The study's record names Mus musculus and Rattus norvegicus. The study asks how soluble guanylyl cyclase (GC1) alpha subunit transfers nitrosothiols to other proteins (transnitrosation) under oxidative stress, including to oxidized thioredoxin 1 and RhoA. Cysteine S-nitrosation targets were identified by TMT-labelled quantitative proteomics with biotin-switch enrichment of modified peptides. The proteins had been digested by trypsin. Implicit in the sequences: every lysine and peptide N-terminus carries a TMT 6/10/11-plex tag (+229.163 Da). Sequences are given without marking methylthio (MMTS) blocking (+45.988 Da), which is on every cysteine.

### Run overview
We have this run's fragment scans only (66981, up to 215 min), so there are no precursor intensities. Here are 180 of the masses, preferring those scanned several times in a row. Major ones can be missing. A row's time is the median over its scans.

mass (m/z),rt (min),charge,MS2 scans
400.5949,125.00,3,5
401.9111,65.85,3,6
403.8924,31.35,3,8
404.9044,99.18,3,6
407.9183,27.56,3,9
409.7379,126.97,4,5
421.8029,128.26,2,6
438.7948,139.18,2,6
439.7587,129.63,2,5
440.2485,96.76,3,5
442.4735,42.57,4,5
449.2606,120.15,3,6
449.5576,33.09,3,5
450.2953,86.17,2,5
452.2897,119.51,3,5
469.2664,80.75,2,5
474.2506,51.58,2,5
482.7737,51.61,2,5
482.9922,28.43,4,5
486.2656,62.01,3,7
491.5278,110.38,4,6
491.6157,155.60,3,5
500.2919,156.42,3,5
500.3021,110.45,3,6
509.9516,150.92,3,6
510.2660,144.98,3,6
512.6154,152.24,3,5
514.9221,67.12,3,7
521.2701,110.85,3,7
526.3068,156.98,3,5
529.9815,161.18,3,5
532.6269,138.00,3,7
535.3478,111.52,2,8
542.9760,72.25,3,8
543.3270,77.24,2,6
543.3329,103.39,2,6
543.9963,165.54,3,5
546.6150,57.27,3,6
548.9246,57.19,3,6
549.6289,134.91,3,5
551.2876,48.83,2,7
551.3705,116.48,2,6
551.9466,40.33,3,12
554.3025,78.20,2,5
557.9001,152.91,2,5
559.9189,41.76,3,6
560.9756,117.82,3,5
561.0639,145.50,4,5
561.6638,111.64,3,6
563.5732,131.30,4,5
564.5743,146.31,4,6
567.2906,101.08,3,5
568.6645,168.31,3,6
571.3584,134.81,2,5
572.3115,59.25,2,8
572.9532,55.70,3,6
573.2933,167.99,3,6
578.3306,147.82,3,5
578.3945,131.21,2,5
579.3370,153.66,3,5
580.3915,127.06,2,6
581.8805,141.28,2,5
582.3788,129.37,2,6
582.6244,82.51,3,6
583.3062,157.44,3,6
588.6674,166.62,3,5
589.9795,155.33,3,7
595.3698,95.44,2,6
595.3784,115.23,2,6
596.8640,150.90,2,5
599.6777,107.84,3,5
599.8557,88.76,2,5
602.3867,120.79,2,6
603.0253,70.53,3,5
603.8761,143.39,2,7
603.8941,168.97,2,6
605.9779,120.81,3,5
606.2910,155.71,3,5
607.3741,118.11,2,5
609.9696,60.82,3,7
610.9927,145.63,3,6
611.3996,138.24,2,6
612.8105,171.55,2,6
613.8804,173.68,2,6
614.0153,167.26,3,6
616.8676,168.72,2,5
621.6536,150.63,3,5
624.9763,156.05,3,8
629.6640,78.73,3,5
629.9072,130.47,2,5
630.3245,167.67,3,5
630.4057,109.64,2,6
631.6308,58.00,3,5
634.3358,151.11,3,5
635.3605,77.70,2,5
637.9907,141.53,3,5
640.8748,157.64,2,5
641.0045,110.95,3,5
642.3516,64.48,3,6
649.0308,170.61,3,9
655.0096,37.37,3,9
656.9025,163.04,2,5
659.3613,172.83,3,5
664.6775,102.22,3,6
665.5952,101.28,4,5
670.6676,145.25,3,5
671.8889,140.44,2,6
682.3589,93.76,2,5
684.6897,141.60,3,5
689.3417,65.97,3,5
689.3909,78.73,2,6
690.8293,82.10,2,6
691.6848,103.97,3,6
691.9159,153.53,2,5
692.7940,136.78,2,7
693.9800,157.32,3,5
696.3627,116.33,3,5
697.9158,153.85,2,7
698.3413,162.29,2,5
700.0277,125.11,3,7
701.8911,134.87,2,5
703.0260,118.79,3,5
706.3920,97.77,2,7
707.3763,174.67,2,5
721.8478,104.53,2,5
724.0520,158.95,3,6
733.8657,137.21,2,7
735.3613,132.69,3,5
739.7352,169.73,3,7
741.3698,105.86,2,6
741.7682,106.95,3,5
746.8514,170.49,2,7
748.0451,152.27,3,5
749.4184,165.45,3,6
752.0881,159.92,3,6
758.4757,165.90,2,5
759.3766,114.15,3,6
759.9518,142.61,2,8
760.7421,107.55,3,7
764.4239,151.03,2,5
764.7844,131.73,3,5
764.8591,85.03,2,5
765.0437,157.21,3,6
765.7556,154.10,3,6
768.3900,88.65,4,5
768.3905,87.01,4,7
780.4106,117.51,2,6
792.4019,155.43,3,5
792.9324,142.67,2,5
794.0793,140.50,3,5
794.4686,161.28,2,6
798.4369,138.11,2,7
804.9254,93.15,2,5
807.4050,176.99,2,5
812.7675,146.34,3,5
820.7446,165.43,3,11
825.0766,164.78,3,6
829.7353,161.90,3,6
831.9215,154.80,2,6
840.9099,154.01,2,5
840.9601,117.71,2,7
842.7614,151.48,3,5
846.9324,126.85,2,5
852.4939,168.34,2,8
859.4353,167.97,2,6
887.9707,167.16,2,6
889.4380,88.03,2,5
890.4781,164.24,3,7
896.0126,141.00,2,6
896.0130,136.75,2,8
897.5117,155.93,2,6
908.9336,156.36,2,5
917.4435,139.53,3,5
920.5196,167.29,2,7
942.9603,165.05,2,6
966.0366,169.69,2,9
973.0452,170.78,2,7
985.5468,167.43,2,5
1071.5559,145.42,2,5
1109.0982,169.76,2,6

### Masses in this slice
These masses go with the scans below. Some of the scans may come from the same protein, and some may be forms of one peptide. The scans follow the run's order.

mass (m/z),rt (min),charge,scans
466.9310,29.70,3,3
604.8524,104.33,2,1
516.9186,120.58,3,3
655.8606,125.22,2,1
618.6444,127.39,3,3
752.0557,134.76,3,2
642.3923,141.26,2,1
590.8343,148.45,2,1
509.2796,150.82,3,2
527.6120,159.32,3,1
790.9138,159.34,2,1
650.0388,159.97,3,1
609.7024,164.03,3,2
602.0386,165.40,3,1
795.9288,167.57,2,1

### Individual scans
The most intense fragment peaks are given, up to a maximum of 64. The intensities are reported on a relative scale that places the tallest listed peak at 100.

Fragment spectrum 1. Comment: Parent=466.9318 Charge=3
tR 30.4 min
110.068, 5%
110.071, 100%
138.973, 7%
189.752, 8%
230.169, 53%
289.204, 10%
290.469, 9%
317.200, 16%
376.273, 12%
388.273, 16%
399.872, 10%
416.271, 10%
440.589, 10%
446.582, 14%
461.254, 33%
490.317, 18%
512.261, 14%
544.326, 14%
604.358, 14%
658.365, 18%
Likeliest peptide: SVQNHNNK
How sure: 99%
From: Clathrin heavy chain 1 (Cltc, P11442, Rattus norvegicus)
Peak labels: {"376.273": "y1", "490.317": "y2", "604.358": "y3", "317.200": "b1", "416.271": "b2", "544.326": "b3", "658.365": "b4", "512.261": "b7^2+", "289.204": "a1", "388.273": "a2", "461.254": "prec-NH3^3+", "110.071": "Imm-H", "230.169": "whole tag"}

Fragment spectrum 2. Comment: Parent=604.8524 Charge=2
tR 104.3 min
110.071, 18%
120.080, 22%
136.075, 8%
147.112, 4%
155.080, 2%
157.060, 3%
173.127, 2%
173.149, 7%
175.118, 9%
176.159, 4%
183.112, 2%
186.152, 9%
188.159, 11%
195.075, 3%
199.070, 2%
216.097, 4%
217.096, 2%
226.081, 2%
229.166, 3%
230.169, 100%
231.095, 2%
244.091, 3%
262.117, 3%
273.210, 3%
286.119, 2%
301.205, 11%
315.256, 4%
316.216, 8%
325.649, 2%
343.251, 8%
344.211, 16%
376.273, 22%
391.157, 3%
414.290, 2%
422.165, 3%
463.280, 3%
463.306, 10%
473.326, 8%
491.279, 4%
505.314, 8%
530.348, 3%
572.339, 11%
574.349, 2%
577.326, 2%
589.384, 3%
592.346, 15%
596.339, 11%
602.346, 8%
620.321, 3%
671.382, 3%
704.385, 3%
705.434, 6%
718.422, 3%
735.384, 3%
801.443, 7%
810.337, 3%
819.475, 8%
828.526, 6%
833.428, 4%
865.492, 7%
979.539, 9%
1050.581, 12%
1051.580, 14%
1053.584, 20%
Likeliest peptide: none found

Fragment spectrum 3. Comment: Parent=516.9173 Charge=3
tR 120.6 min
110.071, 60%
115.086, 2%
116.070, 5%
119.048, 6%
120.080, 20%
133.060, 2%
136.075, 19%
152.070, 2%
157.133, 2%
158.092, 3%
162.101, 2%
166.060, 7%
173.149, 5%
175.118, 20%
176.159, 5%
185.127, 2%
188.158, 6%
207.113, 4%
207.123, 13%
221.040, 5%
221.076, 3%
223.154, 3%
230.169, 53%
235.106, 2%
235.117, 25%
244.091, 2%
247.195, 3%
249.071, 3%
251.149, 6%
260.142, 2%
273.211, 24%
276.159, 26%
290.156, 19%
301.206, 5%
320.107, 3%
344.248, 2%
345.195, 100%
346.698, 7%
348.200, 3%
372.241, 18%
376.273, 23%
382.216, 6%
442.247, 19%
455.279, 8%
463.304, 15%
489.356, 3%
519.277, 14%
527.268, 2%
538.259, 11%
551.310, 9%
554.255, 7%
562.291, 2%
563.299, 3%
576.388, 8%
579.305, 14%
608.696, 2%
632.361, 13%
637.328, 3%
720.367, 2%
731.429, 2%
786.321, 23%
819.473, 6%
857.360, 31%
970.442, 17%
Likeliest peptide: DPHLACVAYER
How sure: 99%
From: Clathrin heavy chain 1 (Cltc, P11442, Rattus norvegicus)
Peak labels: {"175.118": "y1", "538.259": "y4", "637.328": "y5", "786.321": "y6", "857.360": "y7", "970.442": "y8", "554.255": "y9^2+", "345.195": "b1", "442.247": "b2", "579.305": "b3", "290.156": "b3^2+", "346.698": "b4^2+", "382.216": "b5^2+", "158.092": "y1-NH3", "551.310": "a3", "157.133": "internal-LA-CO", "185.127": "internal-LA", "207.113": "internal-AY-CO", "207.123": "internal-PH-CO", "221.040": "internal-AC", "221.076": "internal-CV-CO", "223.154": "internal-HL-CO", "235.106": "internal-AY", "235.117": "internal-PH", "249.071": "internal-CV", "251.149": "internal-HL", "320.107": "internal-ACV", "348.200": "internal-PHL", "110.071": "Imm-H", "136.075": "Imm-Y", "230.169": "whole tag"}

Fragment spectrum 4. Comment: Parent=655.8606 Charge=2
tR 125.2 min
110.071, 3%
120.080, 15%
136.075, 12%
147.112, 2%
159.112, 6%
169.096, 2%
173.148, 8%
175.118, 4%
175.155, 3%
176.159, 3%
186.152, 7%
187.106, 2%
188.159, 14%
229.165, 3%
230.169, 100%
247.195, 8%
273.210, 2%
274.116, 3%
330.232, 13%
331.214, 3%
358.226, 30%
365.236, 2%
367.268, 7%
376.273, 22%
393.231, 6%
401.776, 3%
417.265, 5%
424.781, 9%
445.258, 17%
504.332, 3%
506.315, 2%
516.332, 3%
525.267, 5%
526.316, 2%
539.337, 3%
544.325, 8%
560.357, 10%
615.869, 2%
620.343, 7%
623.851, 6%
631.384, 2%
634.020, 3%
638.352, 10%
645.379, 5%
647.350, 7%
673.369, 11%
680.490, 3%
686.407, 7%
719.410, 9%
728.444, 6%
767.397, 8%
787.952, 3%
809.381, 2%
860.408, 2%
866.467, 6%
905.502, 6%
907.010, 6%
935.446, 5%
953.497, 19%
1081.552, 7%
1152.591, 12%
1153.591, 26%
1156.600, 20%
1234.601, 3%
Likeliest peptide: QSVELCK
How sure: 99%
From: Clathrin heavy chain 1 (Cltc, P11442, Rattus norvegicus)
Peak labels: {"376.273": "y1", "525.267": "y2", "638.352": "y3", "767.397": "y4", "866.467": "y5", "953.497": "y6", "358.226": "b1", "445.258": "b2", "544.325": "b3", "673.369": "b4", "935.446": "b6", "620.343": "y3-H2O", "526.316": "b3-H2O", "330.232": "a1", "417.265": "a2", "516.332": "a3", "647.350": "prec-NH3^2+", "230.169": "whole tag"}

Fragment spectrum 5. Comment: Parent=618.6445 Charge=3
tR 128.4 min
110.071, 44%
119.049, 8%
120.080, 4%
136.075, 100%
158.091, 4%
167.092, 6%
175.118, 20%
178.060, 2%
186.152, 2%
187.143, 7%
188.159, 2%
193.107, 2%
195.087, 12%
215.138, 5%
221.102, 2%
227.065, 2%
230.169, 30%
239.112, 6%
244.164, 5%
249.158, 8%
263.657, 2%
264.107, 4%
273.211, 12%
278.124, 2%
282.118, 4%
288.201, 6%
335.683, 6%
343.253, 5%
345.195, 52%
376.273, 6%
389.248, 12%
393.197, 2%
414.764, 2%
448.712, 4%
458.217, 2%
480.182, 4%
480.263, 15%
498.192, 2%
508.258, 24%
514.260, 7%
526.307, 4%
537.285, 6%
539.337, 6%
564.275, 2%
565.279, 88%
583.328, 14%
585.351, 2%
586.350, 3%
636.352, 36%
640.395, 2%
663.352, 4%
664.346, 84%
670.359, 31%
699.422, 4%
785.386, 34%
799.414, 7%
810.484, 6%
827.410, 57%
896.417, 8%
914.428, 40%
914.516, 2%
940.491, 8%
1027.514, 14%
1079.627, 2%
Likeliest peptide: DYGVYLEDSGHTLR
How sure: 99%
From: Peroxiredoxin-4 (Prdx4, Q9Z0V5, Rattus norvegicus)
Peak labels: {"175.118": "y1", "288.201": "y2", "389.248": "y3", "526.307": "y4", "263.657": "y4^2+", "583.328": "y5", "670.359": "y6", "335.683": "y6^2+", "785.386": "y7", "393.197": "y7^2+", "914.428": "y8", "1027.514": "y9", "514.260": "y9^2+", "345.195": "b1", "508.258": "b2", "565.279": "b3", "664.346": "b4", "827.410": "b5", "940.491": "b6", "158.091": "y1-NH3", "896.417": "y8-H2O", "448.712": "y8-H2O^2+", "480.263": "a2", "537.285": "a3", "636.352": "a4", "799.414": "a5", "167.092": "internal-GH-CO", "187.143": "internal-TL-CO", "195.087": "internal-GH", "215.138": "internal-TL", "221.102": "internal-HT-H2O", "239.112": "internal-HT", "264.107": "internal-SGH-H2O", "282.118": "internal-SGH", "110.071": "Imm-H", "136.075": "Imm-Y", "230.169": "whole tag"}

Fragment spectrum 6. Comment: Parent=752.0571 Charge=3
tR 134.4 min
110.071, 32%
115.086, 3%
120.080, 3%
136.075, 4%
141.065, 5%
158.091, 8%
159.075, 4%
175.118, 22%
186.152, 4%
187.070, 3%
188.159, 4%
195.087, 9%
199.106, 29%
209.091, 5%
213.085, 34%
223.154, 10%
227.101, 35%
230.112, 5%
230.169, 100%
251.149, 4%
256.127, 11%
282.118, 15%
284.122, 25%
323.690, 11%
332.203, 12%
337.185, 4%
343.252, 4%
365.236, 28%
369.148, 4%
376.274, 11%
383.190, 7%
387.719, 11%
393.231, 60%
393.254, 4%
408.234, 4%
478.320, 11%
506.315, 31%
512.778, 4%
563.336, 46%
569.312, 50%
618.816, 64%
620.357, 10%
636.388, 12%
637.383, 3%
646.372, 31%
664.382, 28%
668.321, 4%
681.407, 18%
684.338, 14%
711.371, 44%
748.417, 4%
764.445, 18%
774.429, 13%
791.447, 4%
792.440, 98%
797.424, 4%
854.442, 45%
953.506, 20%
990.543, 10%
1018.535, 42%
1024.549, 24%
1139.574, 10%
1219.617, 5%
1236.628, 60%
Likeliest peptide: YLGTQPEPDAVGLDSGHIR
How sure: 99%
From: Thiosulfate sulfurtransferase (Tst, P24329, Rattus norvegicus)
Peak labels: {"175.118": "y1", "569.312": "y5", "684.338": "y6", "797.424": "y7", "854.442": "y8", "953.506": "y9", "1024.549": "y10", "512.778": "y10^2+", "1139.574": "y11", "1236.628": "y12", "618.816": "y12^2+", "393.231": "b1", "506.315": "b2", "563.336": "b3", "664.382": "b4", "792.440": "b5", "1018.535": "b7", "158.091": "y1-NH3", "408.234": "y3-NH3", "646.372": "b4-H2O", "774.429": "b5-H2O", "365.236": "a1", "478.320": "a2", "636.388": "a4", "764.445": "a5", "990.543": "a7", "141.065": "internal-GT-H2O", "159.075": "internal-GT", "187.070": "internal-DA", "195.087": "internal-GH", "199.106": "internal-PE-CO", "209.091": "internal-PE-H2O", "213.085": "internal-PD", "223.154": "internal-HI-CO", "227.101": "internal-PE", "230.112": "internal-TQ", "251.149": "internal-HI", "282.118": "internal-SGH", "284.122": "internal-PDA", "383.190": "internal-PDAV", "110.071": "Imm-H", "136.075": "Imm-Y", "230.169": "whole tag"}

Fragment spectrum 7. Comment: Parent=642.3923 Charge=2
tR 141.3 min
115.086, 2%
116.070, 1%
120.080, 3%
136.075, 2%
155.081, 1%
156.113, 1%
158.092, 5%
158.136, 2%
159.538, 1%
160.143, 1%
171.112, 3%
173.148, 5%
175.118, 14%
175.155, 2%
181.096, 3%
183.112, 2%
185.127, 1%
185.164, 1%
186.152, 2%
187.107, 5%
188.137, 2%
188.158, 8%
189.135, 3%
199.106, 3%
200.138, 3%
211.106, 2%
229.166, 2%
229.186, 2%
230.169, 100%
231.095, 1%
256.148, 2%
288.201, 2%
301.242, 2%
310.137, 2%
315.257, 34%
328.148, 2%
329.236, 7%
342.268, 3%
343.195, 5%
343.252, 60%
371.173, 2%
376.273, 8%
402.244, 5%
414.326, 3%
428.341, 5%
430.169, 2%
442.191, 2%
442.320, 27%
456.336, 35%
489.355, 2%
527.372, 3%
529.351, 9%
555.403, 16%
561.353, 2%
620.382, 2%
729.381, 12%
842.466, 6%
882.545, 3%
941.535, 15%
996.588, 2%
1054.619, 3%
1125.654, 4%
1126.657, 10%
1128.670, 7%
Likeliest peptide: IVIPTENIR
How sure: 95%
From: DNA polymerase alpha catalytic subunit (Pola1, O89042, Rattus norvegicus)
Peak labels: {"175.118": "y1", "288.201": "y2", "402.244": "y3", "729.381": "y6", "842.466": "y7", "941.535": "y8", "343.252": "b1", "442.320": "b2", "555.403": "b3", "882.545": "b6", "996.588": "b7", "158.092": "y1-NH3", "315.257": "a1", "414.326": "a2", "171.112": "internal-PT-CO", "181.096": "internal-PT-H2O", "199.106": "internal-PT", "231.095": "internal-TE", "310.137": "internal-PTE-H2O", "328.148": "internal-PTE", "442.191": "internal-PTEN", "230.169": "whole tag"}

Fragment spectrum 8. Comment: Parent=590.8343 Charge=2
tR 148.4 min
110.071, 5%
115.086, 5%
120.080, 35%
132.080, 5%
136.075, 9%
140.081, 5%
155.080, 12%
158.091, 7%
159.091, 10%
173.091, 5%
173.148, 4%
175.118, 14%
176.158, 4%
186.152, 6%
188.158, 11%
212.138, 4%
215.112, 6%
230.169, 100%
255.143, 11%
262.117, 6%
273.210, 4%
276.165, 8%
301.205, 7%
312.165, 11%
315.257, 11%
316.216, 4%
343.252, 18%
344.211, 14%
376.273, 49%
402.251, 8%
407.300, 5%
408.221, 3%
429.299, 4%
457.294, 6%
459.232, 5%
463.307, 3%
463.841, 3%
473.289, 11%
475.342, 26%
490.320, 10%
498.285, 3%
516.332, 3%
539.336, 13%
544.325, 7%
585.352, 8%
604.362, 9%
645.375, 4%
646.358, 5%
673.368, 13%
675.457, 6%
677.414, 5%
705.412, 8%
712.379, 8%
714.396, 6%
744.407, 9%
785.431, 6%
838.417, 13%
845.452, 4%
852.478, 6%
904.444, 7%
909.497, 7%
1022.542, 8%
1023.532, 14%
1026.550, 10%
Likeliest peptide: IFNTFGPR
How sure: 99%
From: UDP-glucuronic acid decarboxylase 1 (Uxs1, Q5PQX0, Rattus norvegicus)
Peak labels: {"175.118": "y1", "838.417": "y7", "343.252": "b1", "490.320": "b2", "604.362": "b3", "705.412": "b4", "852.478": "b5", "909.497": "b6", "158.091": "y1-NH3", "255.143": "y2-NH3", "312.165": "y3-NH3", "459.232": "y4-NH3", "315.257": "a1", "677.414": "a4", "120.080": "Imm-F", "230.169": "whole tag"}

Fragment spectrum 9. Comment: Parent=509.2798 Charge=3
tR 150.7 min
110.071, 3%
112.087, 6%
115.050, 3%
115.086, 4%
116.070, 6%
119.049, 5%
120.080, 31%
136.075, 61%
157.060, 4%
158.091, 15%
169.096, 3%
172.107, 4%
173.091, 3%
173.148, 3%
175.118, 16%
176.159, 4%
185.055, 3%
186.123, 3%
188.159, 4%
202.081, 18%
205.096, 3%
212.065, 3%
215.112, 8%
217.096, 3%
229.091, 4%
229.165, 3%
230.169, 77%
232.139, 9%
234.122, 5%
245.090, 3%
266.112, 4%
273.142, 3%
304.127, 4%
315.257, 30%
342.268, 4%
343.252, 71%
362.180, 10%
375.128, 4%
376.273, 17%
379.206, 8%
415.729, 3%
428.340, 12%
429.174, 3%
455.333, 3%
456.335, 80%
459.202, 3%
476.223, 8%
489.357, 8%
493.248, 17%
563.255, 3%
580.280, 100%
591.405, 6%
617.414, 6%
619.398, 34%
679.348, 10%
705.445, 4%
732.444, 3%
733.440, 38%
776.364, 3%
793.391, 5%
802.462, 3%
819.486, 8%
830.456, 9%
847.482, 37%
Likeliest peptide: LLYNNVSNFGR
How sure: 99%
From: Clathrin heavy chain 1 (Cltc, P11442, Rattus norvegicus)
Peak labels: {"175.118": "y1", "232.139": "y2", "379.206": "y3", "493.248": "y4", "580.280": "y5", "679.348": "y6", "793.391": "y7", "343.252": "b1", "456.335": "b2", "619.398": "b3", "733.440": "b4", "847.482": "b5", "158.091": "y1-NH3", "215.112": "y2-NH3", "362.180": "y3-NH3", "476.223": "y4-NH3", "563.255": "y5-NH3", "776.364": "y7-NH3", "830.456": "b5-NH3", "315.257": "a1", "428.340": "a2", "591.405": "a3", "705.445": "a4", "819.486": "a5", "202.081": "internal-SN", "205.096": "internal-FG", "229.091": "internal-NN", "112.087": "Imm-R-NH3", "120.080": "Imm-F", "136.075": "Imm-Y", "230.169": "whole tag"}

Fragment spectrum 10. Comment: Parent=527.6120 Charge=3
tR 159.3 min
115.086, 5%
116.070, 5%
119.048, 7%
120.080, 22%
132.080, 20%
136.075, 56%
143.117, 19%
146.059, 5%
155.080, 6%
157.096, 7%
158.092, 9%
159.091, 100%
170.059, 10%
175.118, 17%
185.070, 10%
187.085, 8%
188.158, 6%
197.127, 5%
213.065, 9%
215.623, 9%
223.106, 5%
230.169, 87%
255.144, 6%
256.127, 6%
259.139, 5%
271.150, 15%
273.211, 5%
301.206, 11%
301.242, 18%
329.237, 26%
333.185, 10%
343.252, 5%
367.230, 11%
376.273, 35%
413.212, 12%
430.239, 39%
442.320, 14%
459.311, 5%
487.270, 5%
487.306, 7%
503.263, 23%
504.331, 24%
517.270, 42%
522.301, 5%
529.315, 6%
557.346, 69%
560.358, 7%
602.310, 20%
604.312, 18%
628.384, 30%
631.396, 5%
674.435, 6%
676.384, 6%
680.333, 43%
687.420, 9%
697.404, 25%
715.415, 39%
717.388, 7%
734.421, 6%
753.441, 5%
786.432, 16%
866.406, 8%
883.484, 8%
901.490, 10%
Likeliest peptide: VLDASWYSPGTR
How sure: 99%
From: Thiosulfate sulfurtransferase (Tst, P24329, Rattus norvegicus)
Peak labels: {"175.118": "y1", "333.185": "y3", "430.239": "y4", "215.623": "y4^2+", "517.270": "y5", "259.139": "y5^2+", "680.333": "y6", "866.406": "y7", "329.237": "b1", "442.320": "b2", "557.346": "b3", "628.384": "b4", "715.415": "b5", "901.490": "b6", "158.092": "y1-NH3", "413.212": "y4-NH3", "697.404": "b5-H2O", "883.484": "b6-H2O", "301.242": "a1", "687.420": "a5", "155.080": "internal-PG", "256.127": "internal-PGT", "136.075": "Imm-Y", "159.091": "Imm-W", "230.169": "whole tag"}

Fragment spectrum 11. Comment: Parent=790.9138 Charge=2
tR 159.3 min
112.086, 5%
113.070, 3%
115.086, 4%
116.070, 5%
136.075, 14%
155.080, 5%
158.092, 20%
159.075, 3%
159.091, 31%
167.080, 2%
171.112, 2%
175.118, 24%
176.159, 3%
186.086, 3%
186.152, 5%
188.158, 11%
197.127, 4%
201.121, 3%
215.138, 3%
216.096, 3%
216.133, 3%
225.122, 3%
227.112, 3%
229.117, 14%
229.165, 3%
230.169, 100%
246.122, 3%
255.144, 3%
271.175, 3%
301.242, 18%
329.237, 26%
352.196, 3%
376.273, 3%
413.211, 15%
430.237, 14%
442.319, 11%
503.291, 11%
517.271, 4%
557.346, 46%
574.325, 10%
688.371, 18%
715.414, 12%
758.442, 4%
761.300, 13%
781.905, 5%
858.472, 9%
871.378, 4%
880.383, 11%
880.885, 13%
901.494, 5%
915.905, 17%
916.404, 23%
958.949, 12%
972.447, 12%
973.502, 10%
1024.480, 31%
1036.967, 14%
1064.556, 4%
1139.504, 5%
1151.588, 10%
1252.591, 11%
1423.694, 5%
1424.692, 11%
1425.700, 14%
Same neutral mass as scan 10, at another charge and at about the same time. The peaks in common include scan 10's b1, b2, b3, b5, b6, y1, y4 and y5.
Likeliest peptide: VLDASWYSPGTR
How sure: 99%
From: Thiosulfate sulfurtransferase (Tst, P24329, Rattus norvegicus)
Peak labels: {"175.118": "y1", "430.237": "y4", "517.271": "y5", "1024.480": "y9", "1139.504": "y10", "1252.591": "y11", "329.237": "b1", "442.319": "b2", "557.346": "b3", "715.414": "b5", "901.494": "b6", "1064.556": "b7", "1151.588": "b8", "158.092": "y1-NH3", "413.211": "y4-NH3", "301.242": "a1", "781.905": "prec-H2O^2+", "155.080": "internal-PG", "159.075": "internal-AS", "201.121": "internal-LD-CO", "229.117": "internal-LD", "112.086": "Imm-R-NH3", "136.075": "Imm-Y", "159.091": "Imm-W", "230.169": "whole tag"}

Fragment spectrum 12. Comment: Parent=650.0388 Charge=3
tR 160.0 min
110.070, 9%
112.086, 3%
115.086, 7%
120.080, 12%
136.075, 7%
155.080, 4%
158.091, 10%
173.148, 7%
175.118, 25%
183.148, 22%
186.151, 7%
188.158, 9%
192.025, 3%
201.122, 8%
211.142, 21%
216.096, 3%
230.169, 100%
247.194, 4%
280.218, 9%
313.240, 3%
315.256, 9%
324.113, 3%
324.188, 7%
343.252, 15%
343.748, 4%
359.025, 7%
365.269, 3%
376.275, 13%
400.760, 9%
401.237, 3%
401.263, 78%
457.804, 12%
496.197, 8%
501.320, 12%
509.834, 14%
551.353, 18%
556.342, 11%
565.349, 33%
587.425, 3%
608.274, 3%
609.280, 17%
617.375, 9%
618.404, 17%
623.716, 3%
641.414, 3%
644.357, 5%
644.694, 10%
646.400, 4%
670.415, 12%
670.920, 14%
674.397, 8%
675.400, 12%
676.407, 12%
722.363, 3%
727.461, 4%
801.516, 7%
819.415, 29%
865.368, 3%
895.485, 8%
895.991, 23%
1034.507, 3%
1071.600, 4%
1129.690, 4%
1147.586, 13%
Likeliest peptide: KVDLSQPLIATCR
How sure: 99%
From: Thiosulfate sulfurtransferase (Tst, P24329, Rattus norvegicus)
Peak labels: {"175.118": "y1", "324.113": "y2", "496.197": "y4", "609.280": "y5", "722.363": "y6", "819.415": "y7", "1034.507": "y9", "1147.586": "y10", "587.425": "b1", "343.748": "b2^2+", "801.516": "b3", "401.263": "b3^2+", "457.804": "b4^2+", "501.320": "b5^2+", "1129.690": "b6", "565.349": "b6^2+", "670.415": "b8^2+", "158.091": "y1-NH3", "556.342": "b6-H2O^2+", "644.357": "prec-NH3^3+", "112.086": "Imm-R-NH3", "230.169": "whole tag", "644.694": "prec-NH3^3+ iso1", "670.920": "b8^2+ iso1"}

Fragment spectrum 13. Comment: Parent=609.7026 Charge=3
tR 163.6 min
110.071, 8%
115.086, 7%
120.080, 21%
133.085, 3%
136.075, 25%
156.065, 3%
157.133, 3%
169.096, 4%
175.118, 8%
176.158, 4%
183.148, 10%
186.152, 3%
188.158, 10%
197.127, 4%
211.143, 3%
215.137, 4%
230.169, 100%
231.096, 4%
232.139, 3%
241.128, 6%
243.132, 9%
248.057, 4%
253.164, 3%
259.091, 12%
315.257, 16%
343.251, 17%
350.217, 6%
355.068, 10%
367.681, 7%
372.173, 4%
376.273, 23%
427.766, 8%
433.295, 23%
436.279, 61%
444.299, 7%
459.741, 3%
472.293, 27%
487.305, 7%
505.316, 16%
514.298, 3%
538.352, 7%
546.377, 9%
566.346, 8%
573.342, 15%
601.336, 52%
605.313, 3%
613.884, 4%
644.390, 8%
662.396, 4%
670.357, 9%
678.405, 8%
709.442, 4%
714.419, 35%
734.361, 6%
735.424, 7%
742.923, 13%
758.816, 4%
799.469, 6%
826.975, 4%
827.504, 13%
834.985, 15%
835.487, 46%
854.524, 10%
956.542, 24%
Likeliest peptide: IEEIIEPLREK
How sure: 99%
From: UDP-glucuronic acid decarboxylase 1 (Uxs1, Q5PQX0, Rattus norvegicus)
Peak labels: {"376.273": "y1", "505.316": "y2", "253.164": "y2^2+", "436.279": "y5^2+", "613.884": "y8^2+", "678.405": "y9^2+", "742.923": "y10^2+", "343.251": "b1", "472.293": "b2", "601.336": "b3", "714.419": "b4", "827.504": "b5", "956.542": "b6", "487.305": "y2-H2O", "644.390": "y3-NH3", "854.524": "y5-NH3", "427.766": "y5-NH3^2+", "315.257": "a1", "444.299": "a2", "573.342": "a3", "183.148": "internal-PL-CO", "211.143": "internal-PL", "215.137": "internal-EI-CO", "231.096": "internal-EE-CO", "243.132": "internal-EI", "259.091": "internal-EE", "372.173": "internal-EEI", "230.169": "whole tag"}

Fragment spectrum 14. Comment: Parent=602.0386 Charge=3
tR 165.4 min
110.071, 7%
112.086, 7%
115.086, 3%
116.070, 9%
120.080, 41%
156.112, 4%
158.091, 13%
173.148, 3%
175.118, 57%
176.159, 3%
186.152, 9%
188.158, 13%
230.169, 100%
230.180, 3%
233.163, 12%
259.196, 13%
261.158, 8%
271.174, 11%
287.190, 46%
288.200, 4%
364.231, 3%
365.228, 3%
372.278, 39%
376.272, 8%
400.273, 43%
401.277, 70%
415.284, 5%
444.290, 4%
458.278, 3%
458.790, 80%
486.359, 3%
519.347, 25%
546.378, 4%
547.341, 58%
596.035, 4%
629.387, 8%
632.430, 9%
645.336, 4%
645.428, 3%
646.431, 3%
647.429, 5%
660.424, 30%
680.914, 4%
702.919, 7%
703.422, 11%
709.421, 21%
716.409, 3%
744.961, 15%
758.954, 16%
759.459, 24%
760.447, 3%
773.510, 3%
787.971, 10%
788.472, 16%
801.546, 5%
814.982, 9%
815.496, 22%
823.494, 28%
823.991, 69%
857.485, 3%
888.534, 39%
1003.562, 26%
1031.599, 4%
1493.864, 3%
Likeliest peptide: GLFIIDDKGVLR
How sure: 99%
From: Peroxiredoxin-4 (Prdx4, Q9Z0V5, Rattus norvegicus)
Peak labels: {"175.118": "y1", "288.200": "y2", "444.290": "y4", "801.546": "y5", "401.277": "y5^2+", "458.790": "y6^2+", "1031.599": "y7", "629.387": "y9^2+", "702.919": "y10^2+", "759.459": "y11^2+", "287.190": "b1", "400.273": "b2", "547.341": "b3", "660.424": "b4", "773.510": "b5", "888.534": "b6", "1003.562": "b7", "680.914": "b8^2+", "709.421": "b9^2+", "758.954": "b10^2+", "815.496": "b11^2+", "158.091": "y1-NH3", "271.174": "y2-NH3", "259.196": "a1", "372.278": "a2", "519.347": "a3", "632.430": "a4", "596.035": "prec-H2O^3+", "233.163": "internal-LF-CO", "261.158": "internal-LF", "415.284": "internal-KG", "645.336": "internal-DDKG", "112.086": "Imm-R-NH3", "120.080": "Imm-F", "230.169": "whole tag", "703.422": "y10^2+ iso1"}

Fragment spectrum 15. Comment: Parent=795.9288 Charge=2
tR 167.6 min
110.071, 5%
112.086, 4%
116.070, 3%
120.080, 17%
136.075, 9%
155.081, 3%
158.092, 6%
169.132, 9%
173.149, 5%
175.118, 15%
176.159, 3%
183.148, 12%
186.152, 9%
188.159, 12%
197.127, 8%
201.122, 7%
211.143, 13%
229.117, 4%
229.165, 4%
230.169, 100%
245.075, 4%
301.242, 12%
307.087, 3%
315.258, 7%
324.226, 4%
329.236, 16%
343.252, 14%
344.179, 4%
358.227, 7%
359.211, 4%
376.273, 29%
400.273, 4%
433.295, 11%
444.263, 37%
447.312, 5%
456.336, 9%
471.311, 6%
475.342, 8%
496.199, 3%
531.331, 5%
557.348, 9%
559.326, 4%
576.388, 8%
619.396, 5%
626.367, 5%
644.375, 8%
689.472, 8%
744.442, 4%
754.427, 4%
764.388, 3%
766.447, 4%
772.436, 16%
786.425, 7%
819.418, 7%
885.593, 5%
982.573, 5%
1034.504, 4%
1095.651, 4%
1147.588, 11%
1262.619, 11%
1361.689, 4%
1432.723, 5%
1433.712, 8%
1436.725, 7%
Against scan 12, this peptide measures about 357.25 Da lighter. Shared peaks include scan 12's y1, y4, y7, y9 and y10. Moved by the same mass: that scan's b3 to 444.263 (b2 here), b6 to 772.436 (b5 here).
Likeliest peptide: VDLSQPLIATCR
How sure: 99%
From: Thiosulfate sulfurtransferase (Tst, P24329, Rattus norvegicus)
Peak labels: {"175.118": "y1", "496.199": "y4", "819.418": "y7", "1034.504": "y9", "1147.588": "y10", "1262.619": "y11", "329.236": "b1", "444.263": "b2", "557.348": "b3", "644.375": "b4", "772.436": "b5", "982.573": "b7", "1095.651": "b8", "158.092": "y1-NH3", "307.087": "y2-NH3", "626.367": "b4-H2O", "754.427": "b5-H2O", "301.242": "a1", "744.442": "a5", "324.226": "internal-PLI", "112.086": "Imm-R-NH3", "230.169": "whole tag"}
Probable second peptide in the scan: ILYM[Oxidation]M[Oxidation]DEINNPVLTVK, 3+, precursor 795.10. Ions: y1 376.273, b2 456.336, y2 475.342, y3 576.388, b3 619.396, y4 689.472, y6 885.593

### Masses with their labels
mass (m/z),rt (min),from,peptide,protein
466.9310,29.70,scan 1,SVQNHNNK,Cltc
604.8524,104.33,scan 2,unknown,-
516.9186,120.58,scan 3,DPHLACVAYER,Cltc
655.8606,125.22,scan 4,QSVELCK,Cltc
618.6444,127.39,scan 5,DYGVYLEDSGHTLR,Prdx4
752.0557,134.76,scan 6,YLGTQPEPDAVGLDSGHIR,Tst
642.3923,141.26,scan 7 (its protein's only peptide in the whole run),IVIPTENIR,Pola1 (rests on one peptide)
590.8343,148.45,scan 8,IFNTFGPR,Uxs1
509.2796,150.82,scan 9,LLYNNVSNFGR,Cltc
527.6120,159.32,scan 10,VLDASWYSPGTR,Tst
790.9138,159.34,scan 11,VLDASWYSPGTR,Tst
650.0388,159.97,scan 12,KVDLSQPLIATCR,Tst
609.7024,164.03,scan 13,IEEIIEPLREK,Uxs1
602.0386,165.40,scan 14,GLFIIDDKGVLR,Prdx4
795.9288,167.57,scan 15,VDLSQPLIATCR,Tst

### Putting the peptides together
- Scans 1, 3, 4 and 9: 4 peptides of Clathrin heavy chain 1 (Cltc, P11442, Rattus norvegicus). These scans cover residues 913-923, 1216-1226, 1454-1461 and 1523-1529 of its 1675 residues.
- Scans 5 and 14: 2 peptides of Peroxiredoxin-4 (Prdx4, Q9Z0V5, Rattus norvegicus). These scans cover residues 189-214 of its 273 residues.
- Scans 6, 10, 11, 12 and 15: 4 peptides of Thiosulfate sulfurtransferase (Tst, P24329, Rattus norvegicus). These scans cover residues 31-42, 188-206 and 237-249 of its 297 residues.
- Scans 8 and 13: 2 peptides of UDP-glucuronic acid decarboxylase 1 (Uxs1, Q5PQX0, Rattus norvegicus). These scans cover residues 55-65 and 258-265 of its 420 residues.